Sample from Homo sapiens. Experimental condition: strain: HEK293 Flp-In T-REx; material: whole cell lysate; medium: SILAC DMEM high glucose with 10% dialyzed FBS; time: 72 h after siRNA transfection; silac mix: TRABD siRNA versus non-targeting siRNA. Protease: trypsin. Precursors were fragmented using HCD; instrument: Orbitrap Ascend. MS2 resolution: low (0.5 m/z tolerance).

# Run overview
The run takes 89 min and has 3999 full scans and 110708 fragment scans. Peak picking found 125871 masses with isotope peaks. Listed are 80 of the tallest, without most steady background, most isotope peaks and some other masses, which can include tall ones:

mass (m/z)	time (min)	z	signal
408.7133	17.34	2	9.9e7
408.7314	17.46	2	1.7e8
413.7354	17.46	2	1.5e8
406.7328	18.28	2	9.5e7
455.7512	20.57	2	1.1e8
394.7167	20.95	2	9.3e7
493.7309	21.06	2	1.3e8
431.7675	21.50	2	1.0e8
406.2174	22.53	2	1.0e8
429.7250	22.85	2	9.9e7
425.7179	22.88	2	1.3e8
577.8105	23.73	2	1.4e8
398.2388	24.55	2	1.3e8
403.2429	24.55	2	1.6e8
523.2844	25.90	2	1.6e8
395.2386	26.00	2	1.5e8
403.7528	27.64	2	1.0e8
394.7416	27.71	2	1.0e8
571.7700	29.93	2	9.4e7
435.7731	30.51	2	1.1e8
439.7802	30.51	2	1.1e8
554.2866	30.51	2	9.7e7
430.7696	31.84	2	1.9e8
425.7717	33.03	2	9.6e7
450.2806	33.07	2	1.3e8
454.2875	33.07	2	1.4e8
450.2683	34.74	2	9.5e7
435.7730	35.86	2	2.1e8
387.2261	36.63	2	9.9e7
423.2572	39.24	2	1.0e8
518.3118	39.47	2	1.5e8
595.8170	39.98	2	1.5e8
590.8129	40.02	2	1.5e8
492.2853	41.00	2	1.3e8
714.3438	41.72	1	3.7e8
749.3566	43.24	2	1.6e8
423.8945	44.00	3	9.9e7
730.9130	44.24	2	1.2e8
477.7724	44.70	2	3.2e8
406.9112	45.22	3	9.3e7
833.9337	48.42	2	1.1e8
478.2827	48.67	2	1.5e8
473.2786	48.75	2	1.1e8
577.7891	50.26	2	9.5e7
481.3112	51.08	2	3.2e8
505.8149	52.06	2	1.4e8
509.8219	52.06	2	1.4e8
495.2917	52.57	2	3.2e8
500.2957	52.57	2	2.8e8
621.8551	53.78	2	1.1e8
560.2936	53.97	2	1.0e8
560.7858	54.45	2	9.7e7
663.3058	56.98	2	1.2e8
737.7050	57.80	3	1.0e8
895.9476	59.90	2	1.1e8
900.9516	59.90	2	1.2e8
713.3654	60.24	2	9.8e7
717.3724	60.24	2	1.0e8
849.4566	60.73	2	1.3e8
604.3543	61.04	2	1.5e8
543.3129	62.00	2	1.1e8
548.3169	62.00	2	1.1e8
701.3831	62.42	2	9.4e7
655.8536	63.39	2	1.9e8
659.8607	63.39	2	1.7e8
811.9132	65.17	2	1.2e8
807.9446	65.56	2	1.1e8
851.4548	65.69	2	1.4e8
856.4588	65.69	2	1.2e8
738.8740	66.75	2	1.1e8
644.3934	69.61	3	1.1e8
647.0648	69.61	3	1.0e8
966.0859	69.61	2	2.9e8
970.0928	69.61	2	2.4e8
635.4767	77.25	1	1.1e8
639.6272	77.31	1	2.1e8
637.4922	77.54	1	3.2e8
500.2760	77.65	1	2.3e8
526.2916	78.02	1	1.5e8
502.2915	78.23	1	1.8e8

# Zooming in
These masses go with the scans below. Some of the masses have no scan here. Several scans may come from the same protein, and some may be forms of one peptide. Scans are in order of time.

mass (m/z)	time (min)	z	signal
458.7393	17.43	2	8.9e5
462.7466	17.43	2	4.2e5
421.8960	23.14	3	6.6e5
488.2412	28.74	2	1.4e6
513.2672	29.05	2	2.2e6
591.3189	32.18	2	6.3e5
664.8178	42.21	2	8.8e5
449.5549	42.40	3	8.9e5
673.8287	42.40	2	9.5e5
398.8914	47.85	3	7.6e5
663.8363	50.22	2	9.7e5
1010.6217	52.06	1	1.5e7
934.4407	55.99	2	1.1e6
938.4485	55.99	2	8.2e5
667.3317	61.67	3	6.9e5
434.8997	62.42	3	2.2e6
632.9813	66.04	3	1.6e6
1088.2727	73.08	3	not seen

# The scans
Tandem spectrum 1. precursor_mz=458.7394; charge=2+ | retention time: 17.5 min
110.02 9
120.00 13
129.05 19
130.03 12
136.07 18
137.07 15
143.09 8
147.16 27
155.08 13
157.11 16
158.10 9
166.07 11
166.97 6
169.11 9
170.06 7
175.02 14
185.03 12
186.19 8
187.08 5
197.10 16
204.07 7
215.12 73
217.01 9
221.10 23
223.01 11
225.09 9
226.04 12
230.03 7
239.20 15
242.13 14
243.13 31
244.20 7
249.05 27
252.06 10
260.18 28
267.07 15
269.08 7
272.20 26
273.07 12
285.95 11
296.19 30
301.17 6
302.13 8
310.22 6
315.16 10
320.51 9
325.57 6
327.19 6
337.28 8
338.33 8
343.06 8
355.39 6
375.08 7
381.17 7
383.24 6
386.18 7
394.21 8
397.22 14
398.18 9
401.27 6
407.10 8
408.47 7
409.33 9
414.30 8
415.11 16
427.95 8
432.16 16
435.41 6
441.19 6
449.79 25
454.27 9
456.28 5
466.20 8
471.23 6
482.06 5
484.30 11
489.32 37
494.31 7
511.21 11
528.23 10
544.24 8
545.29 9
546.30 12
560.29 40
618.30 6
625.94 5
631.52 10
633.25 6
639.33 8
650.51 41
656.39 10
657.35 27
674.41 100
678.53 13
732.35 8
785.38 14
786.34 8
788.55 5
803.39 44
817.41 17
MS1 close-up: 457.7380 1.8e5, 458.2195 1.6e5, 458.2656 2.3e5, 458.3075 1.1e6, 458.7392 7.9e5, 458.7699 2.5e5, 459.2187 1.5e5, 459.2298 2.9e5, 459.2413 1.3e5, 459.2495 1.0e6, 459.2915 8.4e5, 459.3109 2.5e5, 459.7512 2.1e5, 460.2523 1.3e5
Match: LENAGGDLK
Assignment confidence: secure, 99%
Competing matches: none
Protein: GMP synthase [glutamine-hydrolyzing] (GMPS, P49915)
Explained peaks: 129.05 [y1-18] | 147.16 [y1] | 215.12 [a2] | 225.09 [b2-18] | 243.13 [b2] | 260.18 [y2] | 375.08 [y3] | 432.16 [y4] | 449.79 [precursor-18^2] | 471.23 [y5-18] | 489.32 [y5] | 560.29 [y6] | 639.33 [b7-18] | 657.35 [b7 or y7-17] | 674.41 [y7] | 785.38 [y8-18] | 803.39 [y8]

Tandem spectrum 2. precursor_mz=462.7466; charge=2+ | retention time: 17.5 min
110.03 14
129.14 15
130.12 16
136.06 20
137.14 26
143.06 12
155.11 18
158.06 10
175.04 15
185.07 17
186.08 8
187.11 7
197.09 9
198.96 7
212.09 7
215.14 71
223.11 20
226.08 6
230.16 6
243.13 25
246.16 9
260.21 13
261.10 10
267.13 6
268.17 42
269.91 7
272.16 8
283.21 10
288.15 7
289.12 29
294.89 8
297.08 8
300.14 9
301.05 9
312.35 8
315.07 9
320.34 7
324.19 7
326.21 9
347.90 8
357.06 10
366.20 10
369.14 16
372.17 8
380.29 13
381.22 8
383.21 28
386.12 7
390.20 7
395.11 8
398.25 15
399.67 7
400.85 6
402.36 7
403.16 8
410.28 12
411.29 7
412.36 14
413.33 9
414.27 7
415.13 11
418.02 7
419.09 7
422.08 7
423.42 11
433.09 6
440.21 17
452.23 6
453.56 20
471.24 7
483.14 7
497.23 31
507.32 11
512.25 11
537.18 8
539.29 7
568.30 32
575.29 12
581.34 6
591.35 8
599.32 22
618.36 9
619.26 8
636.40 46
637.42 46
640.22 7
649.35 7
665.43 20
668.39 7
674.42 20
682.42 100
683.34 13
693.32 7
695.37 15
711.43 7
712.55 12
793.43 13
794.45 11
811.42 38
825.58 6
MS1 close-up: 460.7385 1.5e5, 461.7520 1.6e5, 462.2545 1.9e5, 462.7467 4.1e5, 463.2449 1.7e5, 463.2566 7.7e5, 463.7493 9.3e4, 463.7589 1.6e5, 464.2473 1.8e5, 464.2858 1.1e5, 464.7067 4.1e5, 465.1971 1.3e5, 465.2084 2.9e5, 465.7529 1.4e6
Compared with scan 1, the neutral mass is about 8.01 Da heavier. Shared peaks include that scan's b2. Moved by the same mass: that scan's y1 to 155.11, y2 to 268.17, y3 to 383.21, y4 to 440.21, y5 to 497.23.
Match: LENAGGDLK[Label:13C(6)15N(2)]
Assignment confidence: secure, 99%
Competing matches: none
Protein: GMP synthase [glutamine-hydrolyzing] (GMPS, P49915)
Explained peaks: 137.14 [y1-18] | 155.11 [y1] | 215.14 [a2] | 243.13 [b2] | 268.17 [y2] | 357.06 [b3] | 366.20 [y3-17] | 383.21 [y3] | 410.28 [b4-18] | 440.21 [y4] | 497.23 [y5] | 568.30 [y6] | 640.22 [b7-17] | 682.42 [y7] | 683.34 [y7 M+1] | 811.42 [y8]

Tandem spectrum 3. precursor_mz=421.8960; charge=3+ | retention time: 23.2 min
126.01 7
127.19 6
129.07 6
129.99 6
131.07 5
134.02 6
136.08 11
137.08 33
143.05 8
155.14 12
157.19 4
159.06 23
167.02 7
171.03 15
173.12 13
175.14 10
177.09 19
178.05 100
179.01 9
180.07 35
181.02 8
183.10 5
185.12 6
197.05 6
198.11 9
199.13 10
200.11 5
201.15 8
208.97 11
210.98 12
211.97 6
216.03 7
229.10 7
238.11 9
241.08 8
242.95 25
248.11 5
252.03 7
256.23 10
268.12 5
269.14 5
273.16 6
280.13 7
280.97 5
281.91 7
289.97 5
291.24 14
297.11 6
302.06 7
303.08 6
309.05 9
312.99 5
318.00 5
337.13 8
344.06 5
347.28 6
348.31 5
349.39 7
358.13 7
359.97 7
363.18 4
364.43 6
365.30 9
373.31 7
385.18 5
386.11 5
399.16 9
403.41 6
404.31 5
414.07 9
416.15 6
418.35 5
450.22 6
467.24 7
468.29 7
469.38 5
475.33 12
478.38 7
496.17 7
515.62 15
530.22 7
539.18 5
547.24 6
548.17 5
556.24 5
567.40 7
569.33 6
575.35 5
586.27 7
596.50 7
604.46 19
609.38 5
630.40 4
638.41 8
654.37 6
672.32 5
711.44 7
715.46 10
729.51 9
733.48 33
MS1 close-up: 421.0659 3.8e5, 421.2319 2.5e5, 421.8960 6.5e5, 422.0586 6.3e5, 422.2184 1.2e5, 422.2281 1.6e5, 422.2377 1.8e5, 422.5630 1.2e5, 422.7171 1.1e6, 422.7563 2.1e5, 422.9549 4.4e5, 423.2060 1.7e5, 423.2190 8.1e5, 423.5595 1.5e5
Match: ESQSVEEALK[Label:13C(6)15N(2)]K[Label:13C(6)15N(2)]
Assignment confidence: probable, 90%
Competing matches: none
Protein: GMP synthase [glutamine-hydrolyzing] (GMPS, P49915)
Explained peaks: 137.08 [y1-18] | 155.14 [y1] | 199.13 [b2-18] | 291.24 [y2] | 475.33 [y4] | 604.46 [y5] | 715.46 [y6-18] | 733.48 [y6]

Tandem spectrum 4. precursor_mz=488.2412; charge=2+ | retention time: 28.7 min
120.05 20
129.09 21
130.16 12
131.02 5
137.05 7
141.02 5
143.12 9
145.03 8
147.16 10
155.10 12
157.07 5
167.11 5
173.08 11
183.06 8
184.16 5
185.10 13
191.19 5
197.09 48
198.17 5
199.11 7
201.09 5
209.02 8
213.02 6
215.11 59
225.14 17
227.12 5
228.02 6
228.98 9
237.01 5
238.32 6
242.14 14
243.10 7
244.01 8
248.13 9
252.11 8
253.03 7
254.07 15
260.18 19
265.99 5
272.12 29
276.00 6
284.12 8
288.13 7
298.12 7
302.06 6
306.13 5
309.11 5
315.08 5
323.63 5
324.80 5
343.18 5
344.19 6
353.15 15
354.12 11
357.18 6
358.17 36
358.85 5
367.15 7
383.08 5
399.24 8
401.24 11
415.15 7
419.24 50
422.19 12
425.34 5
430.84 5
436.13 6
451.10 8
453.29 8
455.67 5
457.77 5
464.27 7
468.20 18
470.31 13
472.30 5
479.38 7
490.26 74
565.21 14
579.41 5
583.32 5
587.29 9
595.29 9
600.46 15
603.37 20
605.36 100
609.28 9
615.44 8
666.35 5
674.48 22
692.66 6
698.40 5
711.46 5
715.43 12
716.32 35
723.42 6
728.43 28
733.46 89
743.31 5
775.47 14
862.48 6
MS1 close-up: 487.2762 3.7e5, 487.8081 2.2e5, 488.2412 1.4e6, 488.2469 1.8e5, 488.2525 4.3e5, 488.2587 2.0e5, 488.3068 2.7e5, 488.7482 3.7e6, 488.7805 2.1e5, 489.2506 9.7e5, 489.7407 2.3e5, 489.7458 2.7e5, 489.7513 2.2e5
Match: ELQDAFSR[Label:13C(6)15N(4)]
Assignment confidence: secure, 99%
Competing matches: none
Protein: Probable rRNA-processing protein EBP2 (EBNA1BP2, Q99848)
Explained peaks: 120.05 [imm. F] | 167.11 [y1-18] | 185.10 [y1] | 215.11 [a2] | 225.14 [b2-18] | 272.12 [y2] | 343.18 [a3] | 353.15 [b3-18] | 358.17 [y6-18^2] | 401.24 [y3-18] | 419.24 [y3] | 468.20 [b4-18] | 472.30 [y4-18] | 490.26 [y4] | 587.29 [y5-18] | 605.36 [y5] | 716.32 [y6-17] | 733.46 [y6]

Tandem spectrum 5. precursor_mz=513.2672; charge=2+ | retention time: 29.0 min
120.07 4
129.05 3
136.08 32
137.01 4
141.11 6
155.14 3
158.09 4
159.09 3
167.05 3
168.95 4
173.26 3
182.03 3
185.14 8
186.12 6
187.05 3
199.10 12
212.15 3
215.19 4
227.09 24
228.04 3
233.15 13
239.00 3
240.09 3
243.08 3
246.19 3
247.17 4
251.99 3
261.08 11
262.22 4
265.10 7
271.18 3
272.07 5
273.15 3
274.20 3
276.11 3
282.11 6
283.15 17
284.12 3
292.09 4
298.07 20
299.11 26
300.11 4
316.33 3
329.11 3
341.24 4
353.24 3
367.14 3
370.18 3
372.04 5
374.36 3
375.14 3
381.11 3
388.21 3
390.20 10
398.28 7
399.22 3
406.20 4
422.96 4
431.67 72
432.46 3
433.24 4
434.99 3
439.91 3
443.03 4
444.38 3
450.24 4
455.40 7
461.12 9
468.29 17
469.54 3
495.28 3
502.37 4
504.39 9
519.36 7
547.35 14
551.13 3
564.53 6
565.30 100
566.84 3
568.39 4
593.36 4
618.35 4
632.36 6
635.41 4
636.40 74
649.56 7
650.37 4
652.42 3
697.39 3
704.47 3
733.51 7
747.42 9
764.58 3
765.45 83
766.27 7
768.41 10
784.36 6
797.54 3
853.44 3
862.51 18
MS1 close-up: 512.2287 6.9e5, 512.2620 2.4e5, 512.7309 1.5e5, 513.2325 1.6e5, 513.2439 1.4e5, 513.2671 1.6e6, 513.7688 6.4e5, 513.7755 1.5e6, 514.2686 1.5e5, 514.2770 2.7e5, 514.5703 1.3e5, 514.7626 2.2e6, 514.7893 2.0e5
Match: YPEAPPSVR[Label:13C(6)15N(4)]
Assignment confidence: secure, 99%
Competing matches: none
Protein: Ubiquitin-conjugating enzyme E2 variant 2 (UBE2V2, Q15819)
Explained peaks: 185.14 [y1] | 233.15 [a2] | 243.08 [b2-18] | 261.08 [b2] | 283.15 [y5^2] | 353.24 [y3-18] | 390.20 [b3] | 431.67 [y8^2] | 450.24 [y4-18] | 461.12 [b4] | 468.29 [y4] | 504.39 [precursor-18^2] | 547.35 [y5-18] | 565.30 [y5] | 618.35 [y6-18] | 636.40 [y6] | 747.42 [y7-18] | 765.45 [y7] | 766.27 [y7 M+1] | 862.51 [y8]

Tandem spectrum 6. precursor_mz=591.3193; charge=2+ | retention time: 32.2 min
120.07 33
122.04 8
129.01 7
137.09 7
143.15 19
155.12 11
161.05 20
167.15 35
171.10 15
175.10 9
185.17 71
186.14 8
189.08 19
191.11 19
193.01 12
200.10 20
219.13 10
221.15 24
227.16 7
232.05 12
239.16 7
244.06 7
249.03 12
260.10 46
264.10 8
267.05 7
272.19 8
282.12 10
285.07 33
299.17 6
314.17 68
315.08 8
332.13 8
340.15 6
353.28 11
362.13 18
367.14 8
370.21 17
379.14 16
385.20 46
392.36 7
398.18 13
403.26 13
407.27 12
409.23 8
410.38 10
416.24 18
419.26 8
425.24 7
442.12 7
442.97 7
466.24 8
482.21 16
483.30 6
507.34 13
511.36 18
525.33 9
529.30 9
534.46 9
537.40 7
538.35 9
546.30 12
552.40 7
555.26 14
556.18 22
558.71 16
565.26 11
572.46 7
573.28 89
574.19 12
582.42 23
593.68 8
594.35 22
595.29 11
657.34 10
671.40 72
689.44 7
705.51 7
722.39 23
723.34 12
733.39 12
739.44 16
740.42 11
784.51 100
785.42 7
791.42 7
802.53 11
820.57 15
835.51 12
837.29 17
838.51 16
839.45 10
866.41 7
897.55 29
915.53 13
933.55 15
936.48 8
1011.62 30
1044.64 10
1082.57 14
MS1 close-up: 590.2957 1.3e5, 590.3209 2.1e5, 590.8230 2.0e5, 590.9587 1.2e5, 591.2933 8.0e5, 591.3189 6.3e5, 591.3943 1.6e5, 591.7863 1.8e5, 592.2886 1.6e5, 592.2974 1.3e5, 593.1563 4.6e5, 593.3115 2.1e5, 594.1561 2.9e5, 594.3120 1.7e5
Match: VANIIC[Carbamidomethyl]TQPR[Label:13C(6)15N(4)]
Assignment confidence: secure, 99%
Competing matches: none
Protein: Putative ATP-dependent RNA helicase DHX57 (DHX57, Q6P158)
Explained peaks: 143.15 [a2] | 167.15 [y1-18] | 171.10 [b2] | 185.17 [y1] | 282.12 [y2] | 285.07 [b3] | 370.21 [a4] | 392.36 [y3-18] | 398.18 [b4] | 410.38 [y3] | 511.36 [y4 or b5] | 582.42 [precursor-18^2] | 671.40 [y5] | 784.51 [y6] | 785.42 [y6 M+1] | 897.55 [y7] | 1011.62 [y8] | 1082.57 [y9]

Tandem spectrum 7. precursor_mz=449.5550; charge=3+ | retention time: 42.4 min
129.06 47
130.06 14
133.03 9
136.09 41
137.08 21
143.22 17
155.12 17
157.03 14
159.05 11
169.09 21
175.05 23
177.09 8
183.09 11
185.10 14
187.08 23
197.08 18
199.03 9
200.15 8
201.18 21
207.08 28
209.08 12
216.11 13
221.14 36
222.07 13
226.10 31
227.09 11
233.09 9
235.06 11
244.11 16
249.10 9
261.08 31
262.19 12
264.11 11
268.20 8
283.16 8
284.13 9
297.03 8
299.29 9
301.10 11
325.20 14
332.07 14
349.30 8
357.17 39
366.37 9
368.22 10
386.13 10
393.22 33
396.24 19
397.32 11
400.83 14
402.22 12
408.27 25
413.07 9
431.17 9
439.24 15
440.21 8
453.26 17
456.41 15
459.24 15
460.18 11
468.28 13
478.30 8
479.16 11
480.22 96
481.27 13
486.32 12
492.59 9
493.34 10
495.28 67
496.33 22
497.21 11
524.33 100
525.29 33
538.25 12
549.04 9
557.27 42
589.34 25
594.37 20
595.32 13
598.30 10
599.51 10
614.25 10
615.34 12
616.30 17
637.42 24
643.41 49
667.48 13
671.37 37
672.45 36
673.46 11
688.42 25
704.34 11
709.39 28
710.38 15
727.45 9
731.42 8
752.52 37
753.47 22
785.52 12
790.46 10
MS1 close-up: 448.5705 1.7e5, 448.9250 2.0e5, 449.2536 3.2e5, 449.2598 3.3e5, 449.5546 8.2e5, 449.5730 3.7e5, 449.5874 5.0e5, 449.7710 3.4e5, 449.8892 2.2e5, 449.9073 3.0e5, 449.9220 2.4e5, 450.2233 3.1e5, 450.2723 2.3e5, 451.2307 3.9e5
Match: R[Label:13C(6)15N(4)]PTDYFAEMAK[Label:13C(6)15N(2)]
Assignment confidence: secure, 99%
Competing matches: none
Protein: Probable rRNA-processing protein EBP2 (EBNA1BP2, Q99848)
Explained peaks: 136.09 [imm. Y] | 155.12 [y1] | 226.10 [y2] | 264.11 [b2] | 357.17 [y3] | 431.17 [b7^2] | 480.22 [b4] | 481.27 [b4 M+1] | 486.32 [y4] | 557.27 [y5] | 643.41 [b5] | 704.34 [y6]

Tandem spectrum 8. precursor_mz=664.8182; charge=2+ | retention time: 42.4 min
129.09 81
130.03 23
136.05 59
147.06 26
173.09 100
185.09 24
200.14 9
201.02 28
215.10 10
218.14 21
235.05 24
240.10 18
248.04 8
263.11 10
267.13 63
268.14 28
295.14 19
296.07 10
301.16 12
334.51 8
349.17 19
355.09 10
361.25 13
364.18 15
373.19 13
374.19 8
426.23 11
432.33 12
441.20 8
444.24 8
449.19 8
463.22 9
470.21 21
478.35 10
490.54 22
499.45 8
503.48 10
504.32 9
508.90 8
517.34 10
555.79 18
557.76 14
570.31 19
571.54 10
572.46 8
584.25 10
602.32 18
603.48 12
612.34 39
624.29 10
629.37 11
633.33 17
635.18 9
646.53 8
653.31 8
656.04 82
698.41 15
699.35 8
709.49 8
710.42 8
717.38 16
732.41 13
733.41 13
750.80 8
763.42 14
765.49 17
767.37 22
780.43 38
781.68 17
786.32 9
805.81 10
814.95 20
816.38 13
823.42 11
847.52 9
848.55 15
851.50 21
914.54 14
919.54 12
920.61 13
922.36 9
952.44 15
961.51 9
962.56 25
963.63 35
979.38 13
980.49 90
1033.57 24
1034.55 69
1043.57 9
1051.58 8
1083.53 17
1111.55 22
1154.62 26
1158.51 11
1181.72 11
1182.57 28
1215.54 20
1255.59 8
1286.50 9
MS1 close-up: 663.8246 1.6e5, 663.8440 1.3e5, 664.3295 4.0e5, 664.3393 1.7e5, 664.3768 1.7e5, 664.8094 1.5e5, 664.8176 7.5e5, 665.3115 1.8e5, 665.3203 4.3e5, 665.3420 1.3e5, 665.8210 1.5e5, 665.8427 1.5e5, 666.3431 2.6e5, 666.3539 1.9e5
Match: RPTDYFAEMAK
Assignment confidence: secure, 99%
Competing matches: none
Protein: Probable rRNA-processing protein EBP2 (EBNA1BP2, Q99848)
Explained peaks: 129.09 [a1 or y1-18] | 136.05 [imm. Y] | 147.06 [y1] | 200.14 [y2-18] | 218.14 [y2] | 349.17 [y3] | 355.09 [b3] | 470.21 [b4] | 478.35 [y4] | 633.33 [b5] | 656.04 [precursor-18^2] | 763.42 [b6-17] | 780.43 [b6] | 851.50 [b7] | 962.56 [b8-18] | 980.49 [b8] | 1111.55 [b9] | 1182.57 [b10]

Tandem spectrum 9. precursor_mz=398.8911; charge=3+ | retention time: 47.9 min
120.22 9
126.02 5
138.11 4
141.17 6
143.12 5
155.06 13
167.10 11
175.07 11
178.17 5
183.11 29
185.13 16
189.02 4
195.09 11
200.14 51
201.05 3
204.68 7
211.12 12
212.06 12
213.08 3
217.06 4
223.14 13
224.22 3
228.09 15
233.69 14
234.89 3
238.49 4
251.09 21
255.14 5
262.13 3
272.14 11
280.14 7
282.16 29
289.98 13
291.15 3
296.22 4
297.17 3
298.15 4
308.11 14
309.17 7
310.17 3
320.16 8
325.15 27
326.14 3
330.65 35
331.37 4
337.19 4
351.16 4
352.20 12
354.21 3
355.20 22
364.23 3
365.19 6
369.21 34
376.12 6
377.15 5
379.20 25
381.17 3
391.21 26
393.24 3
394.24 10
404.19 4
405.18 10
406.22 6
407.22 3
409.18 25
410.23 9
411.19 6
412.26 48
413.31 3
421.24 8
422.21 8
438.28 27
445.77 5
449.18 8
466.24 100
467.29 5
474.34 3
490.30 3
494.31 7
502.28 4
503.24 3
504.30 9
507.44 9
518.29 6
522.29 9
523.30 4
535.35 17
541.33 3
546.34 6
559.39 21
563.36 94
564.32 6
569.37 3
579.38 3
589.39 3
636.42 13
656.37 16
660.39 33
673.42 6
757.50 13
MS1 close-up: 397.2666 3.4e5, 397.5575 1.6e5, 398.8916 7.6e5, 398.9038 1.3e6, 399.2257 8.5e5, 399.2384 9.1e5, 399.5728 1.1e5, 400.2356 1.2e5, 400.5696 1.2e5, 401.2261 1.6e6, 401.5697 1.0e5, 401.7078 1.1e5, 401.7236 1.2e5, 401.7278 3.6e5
Match: HLGTLNFGGIR[Label:13C(6)15N(4)]
Assignment confidence: secure, 99%
Competing matches: none
Protein: V-type proton ATPase 116 kDa subunit a 1 (ATP6V0A1, Q93050)
Explained peaks: 167.10 [y1-18] | 185.13 [y1] | 223.14 [a2] | 251.09 [b2] | 298.15 [y2] | 308.11 [b3] | 355.20 [y3] | 391.21 [b4-18] | 409.18 [b4] | 410.23 [b4 M+1] | 412.26 [y4] | 413.31 [y4 M+1] | 504.30 [b5-18] | 522.29 [b5] | 559.39 [y5] | 636.42 [b6] | 656.37 [y6-17] | 673.42 [y6]

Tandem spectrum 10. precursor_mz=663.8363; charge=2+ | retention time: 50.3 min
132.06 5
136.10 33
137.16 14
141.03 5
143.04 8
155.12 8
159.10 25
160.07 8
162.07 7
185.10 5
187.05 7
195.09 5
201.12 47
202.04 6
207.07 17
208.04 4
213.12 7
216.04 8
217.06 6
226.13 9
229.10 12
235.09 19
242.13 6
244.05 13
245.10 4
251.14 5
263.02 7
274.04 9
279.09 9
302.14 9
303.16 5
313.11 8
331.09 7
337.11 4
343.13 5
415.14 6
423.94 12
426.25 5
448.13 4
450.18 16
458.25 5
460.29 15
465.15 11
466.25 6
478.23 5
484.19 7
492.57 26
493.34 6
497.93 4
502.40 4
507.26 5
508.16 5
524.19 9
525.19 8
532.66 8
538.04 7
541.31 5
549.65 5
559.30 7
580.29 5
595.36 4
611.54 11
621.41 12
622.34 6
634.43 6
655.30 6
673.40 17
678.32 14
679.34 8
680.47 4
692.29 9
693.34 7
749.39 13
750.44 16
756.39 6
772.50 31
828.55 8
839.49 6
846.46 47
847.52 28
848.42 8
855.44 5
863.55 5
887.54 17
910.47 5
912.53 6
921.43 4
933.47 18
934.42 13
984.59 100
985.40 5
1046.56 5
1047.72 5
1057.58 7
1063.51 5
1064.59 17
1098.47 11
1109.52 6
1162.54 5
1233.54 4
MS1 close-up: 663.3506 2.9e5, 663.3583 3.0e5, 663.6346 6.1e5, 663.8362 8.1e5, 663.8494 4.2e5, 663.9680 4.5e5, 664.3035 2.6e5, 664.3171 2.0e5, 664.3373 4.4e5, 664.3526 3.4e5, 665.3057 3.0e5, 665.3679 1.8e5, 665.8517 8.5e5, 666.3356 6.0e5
Match: DLNPDVNVFQR[Label:13C(6)15N(4)]
Assignment confidence: secure, 99%
Competing matches: none
Protein: V-type proton ATPase 116 kDa subunit a 1 (ATP6V0A1, Q93050)
Explained peaks: 185.10 [y1] | 201.12 [a2] | 229.10 [b2] | 343.13 [b3] | 460.29 [y3] | 559.30 [y4] | 673.40 [y5] | 750.44 [b7-18] | 772.50 [y6] | 839.49 [a8] | 887.54 [y7] | 984.59 [y8] | 985.40 [y8 M+1] | 1098.47 [y9]

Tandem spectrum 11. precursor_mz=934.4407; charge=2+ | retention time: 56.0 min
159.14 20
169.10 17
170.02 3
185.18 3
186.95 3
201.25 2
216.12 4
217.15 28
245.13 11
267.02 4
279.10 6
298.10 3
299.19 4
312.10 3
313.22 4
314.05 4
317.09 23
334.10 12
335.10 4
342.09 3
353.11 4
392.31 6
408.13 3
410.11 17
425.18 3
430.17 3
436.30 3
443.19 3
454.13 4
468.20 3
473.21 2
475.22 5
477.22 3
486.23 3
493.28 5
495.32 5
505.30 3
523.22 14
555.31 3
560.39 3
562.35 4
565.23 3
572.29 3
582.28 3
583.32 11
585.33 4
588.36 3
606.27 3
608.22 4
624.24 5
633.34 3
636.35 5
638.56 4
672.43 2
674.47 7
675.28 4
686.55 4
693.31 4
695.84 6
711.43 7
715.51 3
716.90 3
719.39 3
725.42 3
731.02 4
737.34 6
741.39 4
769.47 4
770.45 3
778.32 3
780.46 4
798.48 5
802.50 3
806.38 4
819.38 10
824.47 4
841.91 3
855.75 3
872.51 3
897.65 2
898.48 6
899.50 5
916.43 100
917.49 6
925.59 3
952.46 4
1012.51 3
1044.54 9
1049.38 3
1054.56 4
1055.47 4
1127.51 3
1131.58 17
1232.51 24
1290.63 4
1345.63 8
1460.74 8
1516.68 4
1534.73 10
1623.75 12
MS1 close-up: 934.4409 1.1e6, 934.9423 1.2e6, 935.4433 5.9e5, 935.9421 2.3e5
Match: IMYDLTSKPPGTTEWE
Assignment confidence: secure, 99%
Competing matches: none
Protein: GMP synthase [glutamine-hydrolyzing] (GMPS, P49915)
Explained peaks: 159.14 [imm. W] | 217.15 [a2] | 245.13 [b2] | 317.09 [y2-17] | 334.10 [y2] | 408.13 [b3] | 495.32 [a4] | 505.30 [b4-18] | 523.22 [b4] | 636.35 [b5] | 719.39 [b6-18] | 737.34 [b6] | 806.38 [b7-18] | 819.38 [y7] | 824.47 [b7] | 898.48 [y8-18] | 916.43 [y8] | 917.49 [y8 M+1] | 952.46 [b8] | 1044.54 [y9] | 1131.58 [y10] | 1232.51 [y11] | 1345.63 [y12] | 1460.74 [y13] | 1516.68 [b14-18] | 1534.73 [b14] | 1623.75 [y14]

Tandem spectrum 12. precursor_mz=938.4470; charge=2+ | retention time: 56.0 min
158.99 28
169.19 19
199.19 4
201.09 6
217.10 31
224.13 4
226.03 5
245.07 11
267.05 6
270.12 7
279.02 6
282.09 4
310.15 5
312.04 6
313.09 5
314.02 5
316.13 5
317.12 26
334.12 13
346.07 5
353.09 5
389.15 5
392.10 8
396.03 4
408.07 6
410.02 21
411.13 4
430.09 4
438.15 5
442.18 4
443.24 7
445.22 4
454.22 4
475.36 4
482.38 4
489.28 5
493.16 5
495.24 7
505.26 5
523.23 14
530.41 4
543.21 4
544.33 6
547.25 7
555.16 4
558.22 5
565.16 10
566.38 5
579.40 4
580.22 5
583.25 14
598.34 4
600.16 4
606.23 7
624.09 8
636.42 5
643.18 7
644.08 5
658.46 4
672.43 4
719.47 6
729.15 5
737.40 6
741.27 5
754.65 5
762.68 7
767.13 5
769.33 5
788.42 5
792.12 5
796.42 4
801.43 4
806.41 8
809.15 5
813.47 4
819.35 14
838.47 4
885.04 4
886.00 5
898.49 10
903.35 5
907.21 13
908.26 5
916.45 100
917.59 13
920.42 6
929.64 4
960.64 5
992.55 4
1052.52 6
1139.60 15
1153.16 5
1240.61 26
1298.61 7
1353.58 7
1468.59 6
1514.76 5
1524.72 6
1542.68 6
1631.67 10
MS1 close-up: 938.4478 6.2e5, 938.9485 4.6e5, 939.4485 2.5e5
Compared with scan 11, this peptide measures about 8.01 Da heavier. Shared peaks include that scan's b2, b4, b5, b6, y2, y7 and y8. Shifted by that mass: scan 11's b8 to 960.64, b14 to 1542.68, y9 to 1052.52, y10 to 1139.60, y11 to 1240.61.
Match: IMYDLTSK[Label:13C(6)15N(2)]PPGTTEWE
Assignment confidence: secure, 99%
Competing matches: none
Protein: GMP synthase [glutamine-hydrolyzing] (GMPS, P49915)
Explained peaks: 158.99 [imm. W] | 217.10 [a2] | 245.07 [b2] | 316.13 [y2-18] | 317.12 [y2-17] | 334.12 [y2] | 445.22 [y3-18] | 495.24 [a4] | 505.26 [b4-18] | 523.23 [b4] | 636.42 [b5] | 719.47 [b6-18] | 737.40 [b6] | 796.42 [a7] | 801.43 [y7-18] | 806.41 [b7-18] | 819.35 [y7] | 898.49 [y8-18] | 916.45 [y8] | 917.59 [y8 M+1] | 960.64 [b8] | 1052.52 [y9] | 1139.60 [y10] | 1240.61 [y11] | 1514.76 [a14] | 1524.72 [b14-18] | 1542.68 [b14] | 1631.67 [y14]

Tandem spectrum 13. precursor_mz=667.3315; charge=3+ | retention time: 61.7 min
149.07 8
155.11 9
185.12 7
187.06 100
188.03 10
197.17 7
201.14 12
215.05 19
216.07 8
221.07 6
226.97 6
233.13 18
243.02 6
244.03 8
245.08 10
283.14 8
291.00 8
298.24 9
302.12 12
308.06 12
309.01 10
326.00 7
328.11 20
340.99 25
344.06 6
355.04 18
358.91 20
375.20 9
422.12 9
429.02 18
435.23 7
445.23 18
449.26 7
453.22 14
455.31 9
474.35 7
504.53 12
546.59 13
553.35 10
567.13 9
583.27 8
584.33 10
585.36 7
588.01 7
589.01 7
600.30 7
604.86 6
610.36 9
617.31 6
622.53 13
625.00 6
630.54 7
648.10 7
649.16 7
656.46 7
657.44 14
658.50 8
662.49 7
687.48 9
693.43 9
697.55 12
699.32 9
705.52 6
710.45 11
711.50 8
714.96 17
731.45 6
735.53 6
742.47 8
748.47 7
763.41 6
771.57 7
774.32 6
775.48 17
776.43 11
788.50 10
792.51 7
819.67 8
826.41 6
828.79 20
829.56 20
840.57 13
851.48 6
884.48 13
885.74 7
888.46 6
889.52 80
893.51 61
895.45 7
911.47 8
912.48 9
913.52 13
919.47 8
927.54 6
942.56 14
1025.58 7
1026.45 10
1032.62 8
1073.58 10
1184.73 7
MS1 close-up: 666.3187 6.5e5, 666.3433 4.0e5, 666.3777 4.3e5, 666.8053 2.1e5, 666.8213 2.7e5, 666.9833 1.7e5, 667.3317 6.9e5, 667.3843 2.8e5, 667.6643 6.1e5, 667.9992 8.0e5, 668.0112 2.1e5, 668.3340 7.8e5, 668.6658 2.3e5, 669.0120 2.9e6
Match: TIEDLDENQLK[Label:13C(6)15N(2)]DEFFK[Label:13C(6)15N(2)]
Assignment confidence: secure, 99%
Competing matches: none
Protein: Damage-control phosphatase ARMT1 (ARMT1, Q9H993)
Explained peaks: 155.11 [y1] | 187.06 [a2] | 197.17 [b2-18] | 215.05 [b2] | 302.12 [y2] | 344.06 [b3] | 449.26 [y3] | 657.44 [y10^2] | 687.48 [b6] | 693.43 [y5] | 714.96 [y11^2] | 771.57 [y12^2] | 828.79 [y13^2] | 829.56 [y6] | 893.51 [y14^2] | 942.56 [y7] | 1184.73 [y9]

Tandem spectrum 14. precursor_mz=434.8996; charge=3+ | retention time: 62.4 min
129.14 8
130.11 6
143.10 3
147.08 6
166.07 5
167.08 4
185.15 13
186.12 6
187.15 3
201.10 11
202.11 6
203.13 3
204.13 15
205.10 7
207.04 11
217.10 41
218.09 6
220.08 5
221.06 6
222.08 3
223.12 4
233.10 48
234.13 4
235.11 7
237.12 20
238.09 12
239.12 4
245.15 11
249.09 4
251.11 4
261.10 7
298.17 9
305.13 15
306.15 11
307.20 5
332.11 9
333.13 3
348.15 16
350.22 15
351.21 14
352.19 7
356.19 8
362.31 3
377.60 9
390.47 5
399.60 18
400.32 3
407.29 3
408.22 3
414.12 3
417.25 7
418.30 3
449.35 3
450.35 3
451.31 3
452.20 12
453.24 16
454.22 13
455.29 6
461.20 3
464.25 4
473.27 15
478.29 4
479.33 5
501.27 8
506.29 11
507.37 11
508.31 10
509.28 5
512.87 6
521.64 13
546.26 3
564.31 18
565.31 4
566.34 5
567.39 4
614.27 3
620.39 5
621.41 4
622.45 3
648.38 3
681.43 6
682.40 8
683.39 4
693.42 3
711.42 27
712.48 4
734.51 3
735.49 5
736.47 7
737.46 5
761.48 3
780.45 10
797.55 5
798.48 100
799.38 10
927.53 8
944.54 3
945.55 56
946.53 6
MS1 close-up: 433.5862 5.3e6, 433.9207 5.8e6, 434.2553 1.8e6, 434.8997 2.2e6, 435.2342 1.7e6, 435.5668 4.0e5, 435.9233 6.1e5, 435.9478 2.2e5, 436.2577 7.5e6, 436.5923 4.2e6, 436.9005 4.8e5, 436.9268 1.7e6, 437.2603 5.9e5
Match: FLPFSFEHIR[Label:13C(6)15N(4)]
Assignment confidence: secure, 99%
Competing matches: none
Protein: V-type proton ATPase 116 kDa subunit a 1 (ATP6V0A1, Q93050)
Explained peaks: 185.15 [y1] | 233.10 [a2] | 261.10 [b2] | 298.17 [y2] | 356.19 [y5^2] | 399.60 [y6^2] | 417.25 [y3-18] | 473.27 [y7^2] | 521.64 [y8^2] | 564.31 [y4] | 565.31 [y4 M+1] | 711.42 [y5] | 712.48 [y5 M+1] | 780.45 [y6-18] | 798.48 [y6] | 799.38 [y6 M+1] | 945.55 [y7] | 946.53 [y7 M+1]

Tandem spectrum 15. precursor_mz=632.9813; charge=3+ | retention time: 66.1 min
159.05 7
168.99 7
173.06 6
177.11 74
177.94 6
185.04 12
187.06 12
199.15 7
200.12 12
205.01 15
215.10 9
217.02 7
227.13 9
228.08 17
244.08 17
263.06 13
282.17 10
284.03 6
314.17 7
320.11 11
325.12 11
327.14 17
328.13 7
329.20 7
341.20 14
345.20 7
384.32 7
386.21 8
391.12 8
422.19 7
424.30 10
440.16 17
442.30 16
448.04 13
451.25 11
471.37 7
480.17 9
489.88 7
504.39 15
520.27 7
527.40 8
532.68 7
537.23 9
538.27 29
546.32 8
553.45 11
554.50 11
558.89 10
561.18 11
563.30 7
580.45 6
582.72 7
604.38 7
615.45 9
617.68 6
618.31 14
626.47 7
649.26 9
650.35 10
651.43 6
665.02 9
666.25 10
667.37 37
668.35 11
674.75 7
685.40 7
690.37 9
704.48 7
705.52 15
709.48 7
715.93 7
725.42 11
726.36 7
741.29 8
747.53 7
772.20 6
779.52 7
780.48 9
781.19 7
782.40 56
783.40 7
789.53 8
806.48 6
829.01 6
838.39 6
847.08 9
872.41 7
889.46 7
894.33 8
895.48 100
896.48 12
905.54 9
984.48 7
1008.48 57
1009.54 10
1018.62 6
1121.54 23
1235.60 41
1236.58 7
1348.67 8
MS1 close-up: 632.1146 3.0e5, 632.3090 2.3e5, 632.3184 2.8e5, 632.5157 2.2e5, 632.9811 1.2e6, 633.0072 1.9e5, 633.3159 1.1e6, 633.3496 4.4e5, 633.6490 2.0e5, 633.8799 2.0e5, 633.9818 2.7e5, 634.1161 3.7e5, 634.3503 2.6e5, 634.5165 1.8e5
Match: GFDQTINLILDESHER[Label:13C(6)15N(4)]
Assignment confidence: secure, 99%
Competing matches: none
Protein: U6 snRNA-associated Sm-like protein LSm8 (LSM8, O95777)
Explained peaks: 177.11 [a2] | 185.04 [y1] | 187.06 [b2-18] | 205.01 [b2] | 314.17 [y2] | 320.11 [b3] | 448.04 [b4] | 451.25 [y3] | 520.27 [y4-18] | 538.27 [y4] | 561.18 [y9^2] | 618.31 [y10^2] | 649.26 [y5-18] | 650.35 [y5-17] | 667.37 [y5] | 668.35 [y5 M+1] | 674.75 [y11^2] | 725.42 [y12^2] | 780.48 [y13-18^2] | 782.40 [y6] | 783.40 [y6 M+1] | 789.53 [y13^2] | 847.08 [y14^2] | 889.46 [b8] | 895.48 [y7] | 896.48 [y7 M+1] | 984.48 [b9-18] | 1008.48 [y8] | 1009.54 [y8 M+1] | 1121.54 [y9] | 1235.60 [y10] | 1236.58 [y10 M+1] | 1348.67 [y11]

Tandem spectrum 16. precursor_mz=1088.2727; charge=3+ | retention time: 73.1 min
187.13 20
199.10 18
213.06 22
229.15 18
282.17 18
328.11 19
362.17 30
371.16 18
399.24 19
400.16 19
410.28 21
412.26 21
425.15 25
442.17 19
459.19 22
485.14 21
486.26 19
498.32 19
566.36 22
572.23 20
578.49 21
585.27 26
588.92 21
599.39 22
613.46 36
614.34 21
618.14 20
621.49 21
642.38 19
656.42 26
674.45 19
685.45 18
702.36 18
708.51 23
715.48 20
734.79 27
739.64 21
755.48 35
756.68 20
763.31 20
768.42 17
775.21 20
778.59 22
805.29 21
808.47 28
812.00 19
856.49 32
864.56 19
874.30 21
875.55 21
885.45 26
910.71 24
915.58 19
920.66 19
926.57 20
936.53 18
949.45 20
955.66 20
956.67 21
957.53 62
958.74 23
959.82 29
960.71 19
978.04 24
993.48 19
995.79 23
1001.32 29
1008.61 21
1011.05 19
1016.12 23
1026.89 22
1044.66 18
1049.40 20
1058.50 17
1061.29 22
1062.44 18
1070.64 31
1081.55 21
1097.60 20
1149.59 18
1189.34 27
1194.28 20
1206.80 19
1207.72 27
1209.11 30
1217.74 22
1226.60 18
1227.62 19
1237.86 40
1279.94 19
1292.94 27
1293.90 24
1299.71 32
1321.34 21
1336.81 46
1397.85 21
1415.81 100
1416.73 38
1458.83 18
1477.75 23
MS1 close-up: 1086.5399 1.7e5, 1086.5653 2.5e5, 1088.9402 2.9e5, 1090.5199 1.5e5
Match: VVYIFGPPVK[Label:13C(6)15N(2)]EPPTDVTPTFLTTGVLSTLR[Label:13C(6)15N(4)]
Assignment confidence: secure, 99%
Competing matches: none
Protein: GMP synthase [glutamine-hydrolyzing] (GMPS, P49915)
Explained peaks: 199.10 [b2] | 362.17 [b3] | 399.24 [y3] | 486.26 [y4] | 599.39 [y5] | 708.51 [y13^2] | 755.48 [y7] | 808.47 [y15^2] | 856.49 [y8] | 957.53 [y9] | 1070.64 [y10] | 1217.74 [y11] | 1237.86 [b11] | 1292.94 [y24^2] | 1321.34 [y25^2] | 1397.85 [y13-18] | 1415.81 [y13] | 1416.73 [y13 M+1]

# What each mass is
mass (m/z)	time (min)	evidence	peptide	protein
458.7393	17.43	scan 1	LENAGGDLK	GMPS
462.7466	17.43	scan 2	LENAGGDLK[Label:13C(6)15N(2)]	GMPS
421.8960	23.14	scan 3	ESQSVEEALK[Label:13C(6)15N(2)]K[Label:13C(6)15N(2)]	GMPS
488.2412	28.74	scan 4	ELQDAFSR[Label:13C(6)15N(4)]	EBNA1BP2
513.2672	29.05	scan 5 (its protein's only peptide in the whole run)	YPEAPPSVR[Label:13C(6)15N(4)]	UBE2V2 (rests on one peptide)
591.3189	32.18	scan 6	VANIIC[Carbamidomethyl]TQPR[Label:13C(6)15N(4)]	DHX57
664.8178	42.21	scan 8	RPTDYFAEMAK	EBNA1BP2
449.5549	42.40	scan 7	R[Label:13C(6)15N(4)]PTDYFAEMAK[Label:13C(6)15N(2)]	EBNA1BP2
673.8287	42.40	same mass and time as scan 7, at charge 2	R[Label:13C(6)15N(4)]PTDYFAEMAK[Label:13C(6)15N(2)]	EBNA1BP2
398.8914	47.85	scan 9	HLGTLNFGGIR[Label:13C(6)15N(4)]	ATP6V0A1
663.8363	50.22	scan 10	DLNPDVNVFQR[Label:13C(6)15N(4)]	ATP6V0A1
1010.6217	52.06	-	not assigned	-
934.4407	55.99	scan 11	IMYDLTSKPPGTTEWE	GMPS
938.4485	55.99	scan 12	IMYDLTSK[Label:13C(6)15N(2)]PPGTTEWE	GMPS
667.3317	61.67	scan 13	TIEDLDENQLK[Label:13C(6)15N(2)]DEFFK[Label:13C(6)15N(2)]	ARMT1
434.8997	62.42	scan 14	FLPFSFEHIR[Label:13C(6)15N(4)]	ATP6V0A1
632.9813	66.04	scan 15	GFDQTINLILDESHER[Label:13C(6)15N(4)]	LSM8
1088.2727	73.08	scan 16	VVYIFGPPVK[Label:13C(6)15N(2)]EPPTDVTPTFLTTGVLSTLR[Label:13C(6)15N(4)]	GMPS

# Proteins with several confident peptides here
- Scans 1, 2, 3, 11, 12 and 16: 4 peptides of GMP synthase [glutamine-hydrolyzing] (GMPS, P49915). These scans cover residues 10-18, 279-289, 560-589 and 678-693 of its 693 residues.
- Scans 4, 7 and 8: 2 peptides of Probable rRNA-processing protein EBP2 (EBNA1BP2, Q99848). These scans cover residues 22-29 and 132-142 of its 306 residues.
- Scans 9, 10 and 14: 3 peptides of V-type proton ATPase 116 kDa subunit a 1 (ATP6V0A1, Q93050). These scans cover residues 39-49, 667-677 and 822-831 of its 837 residues.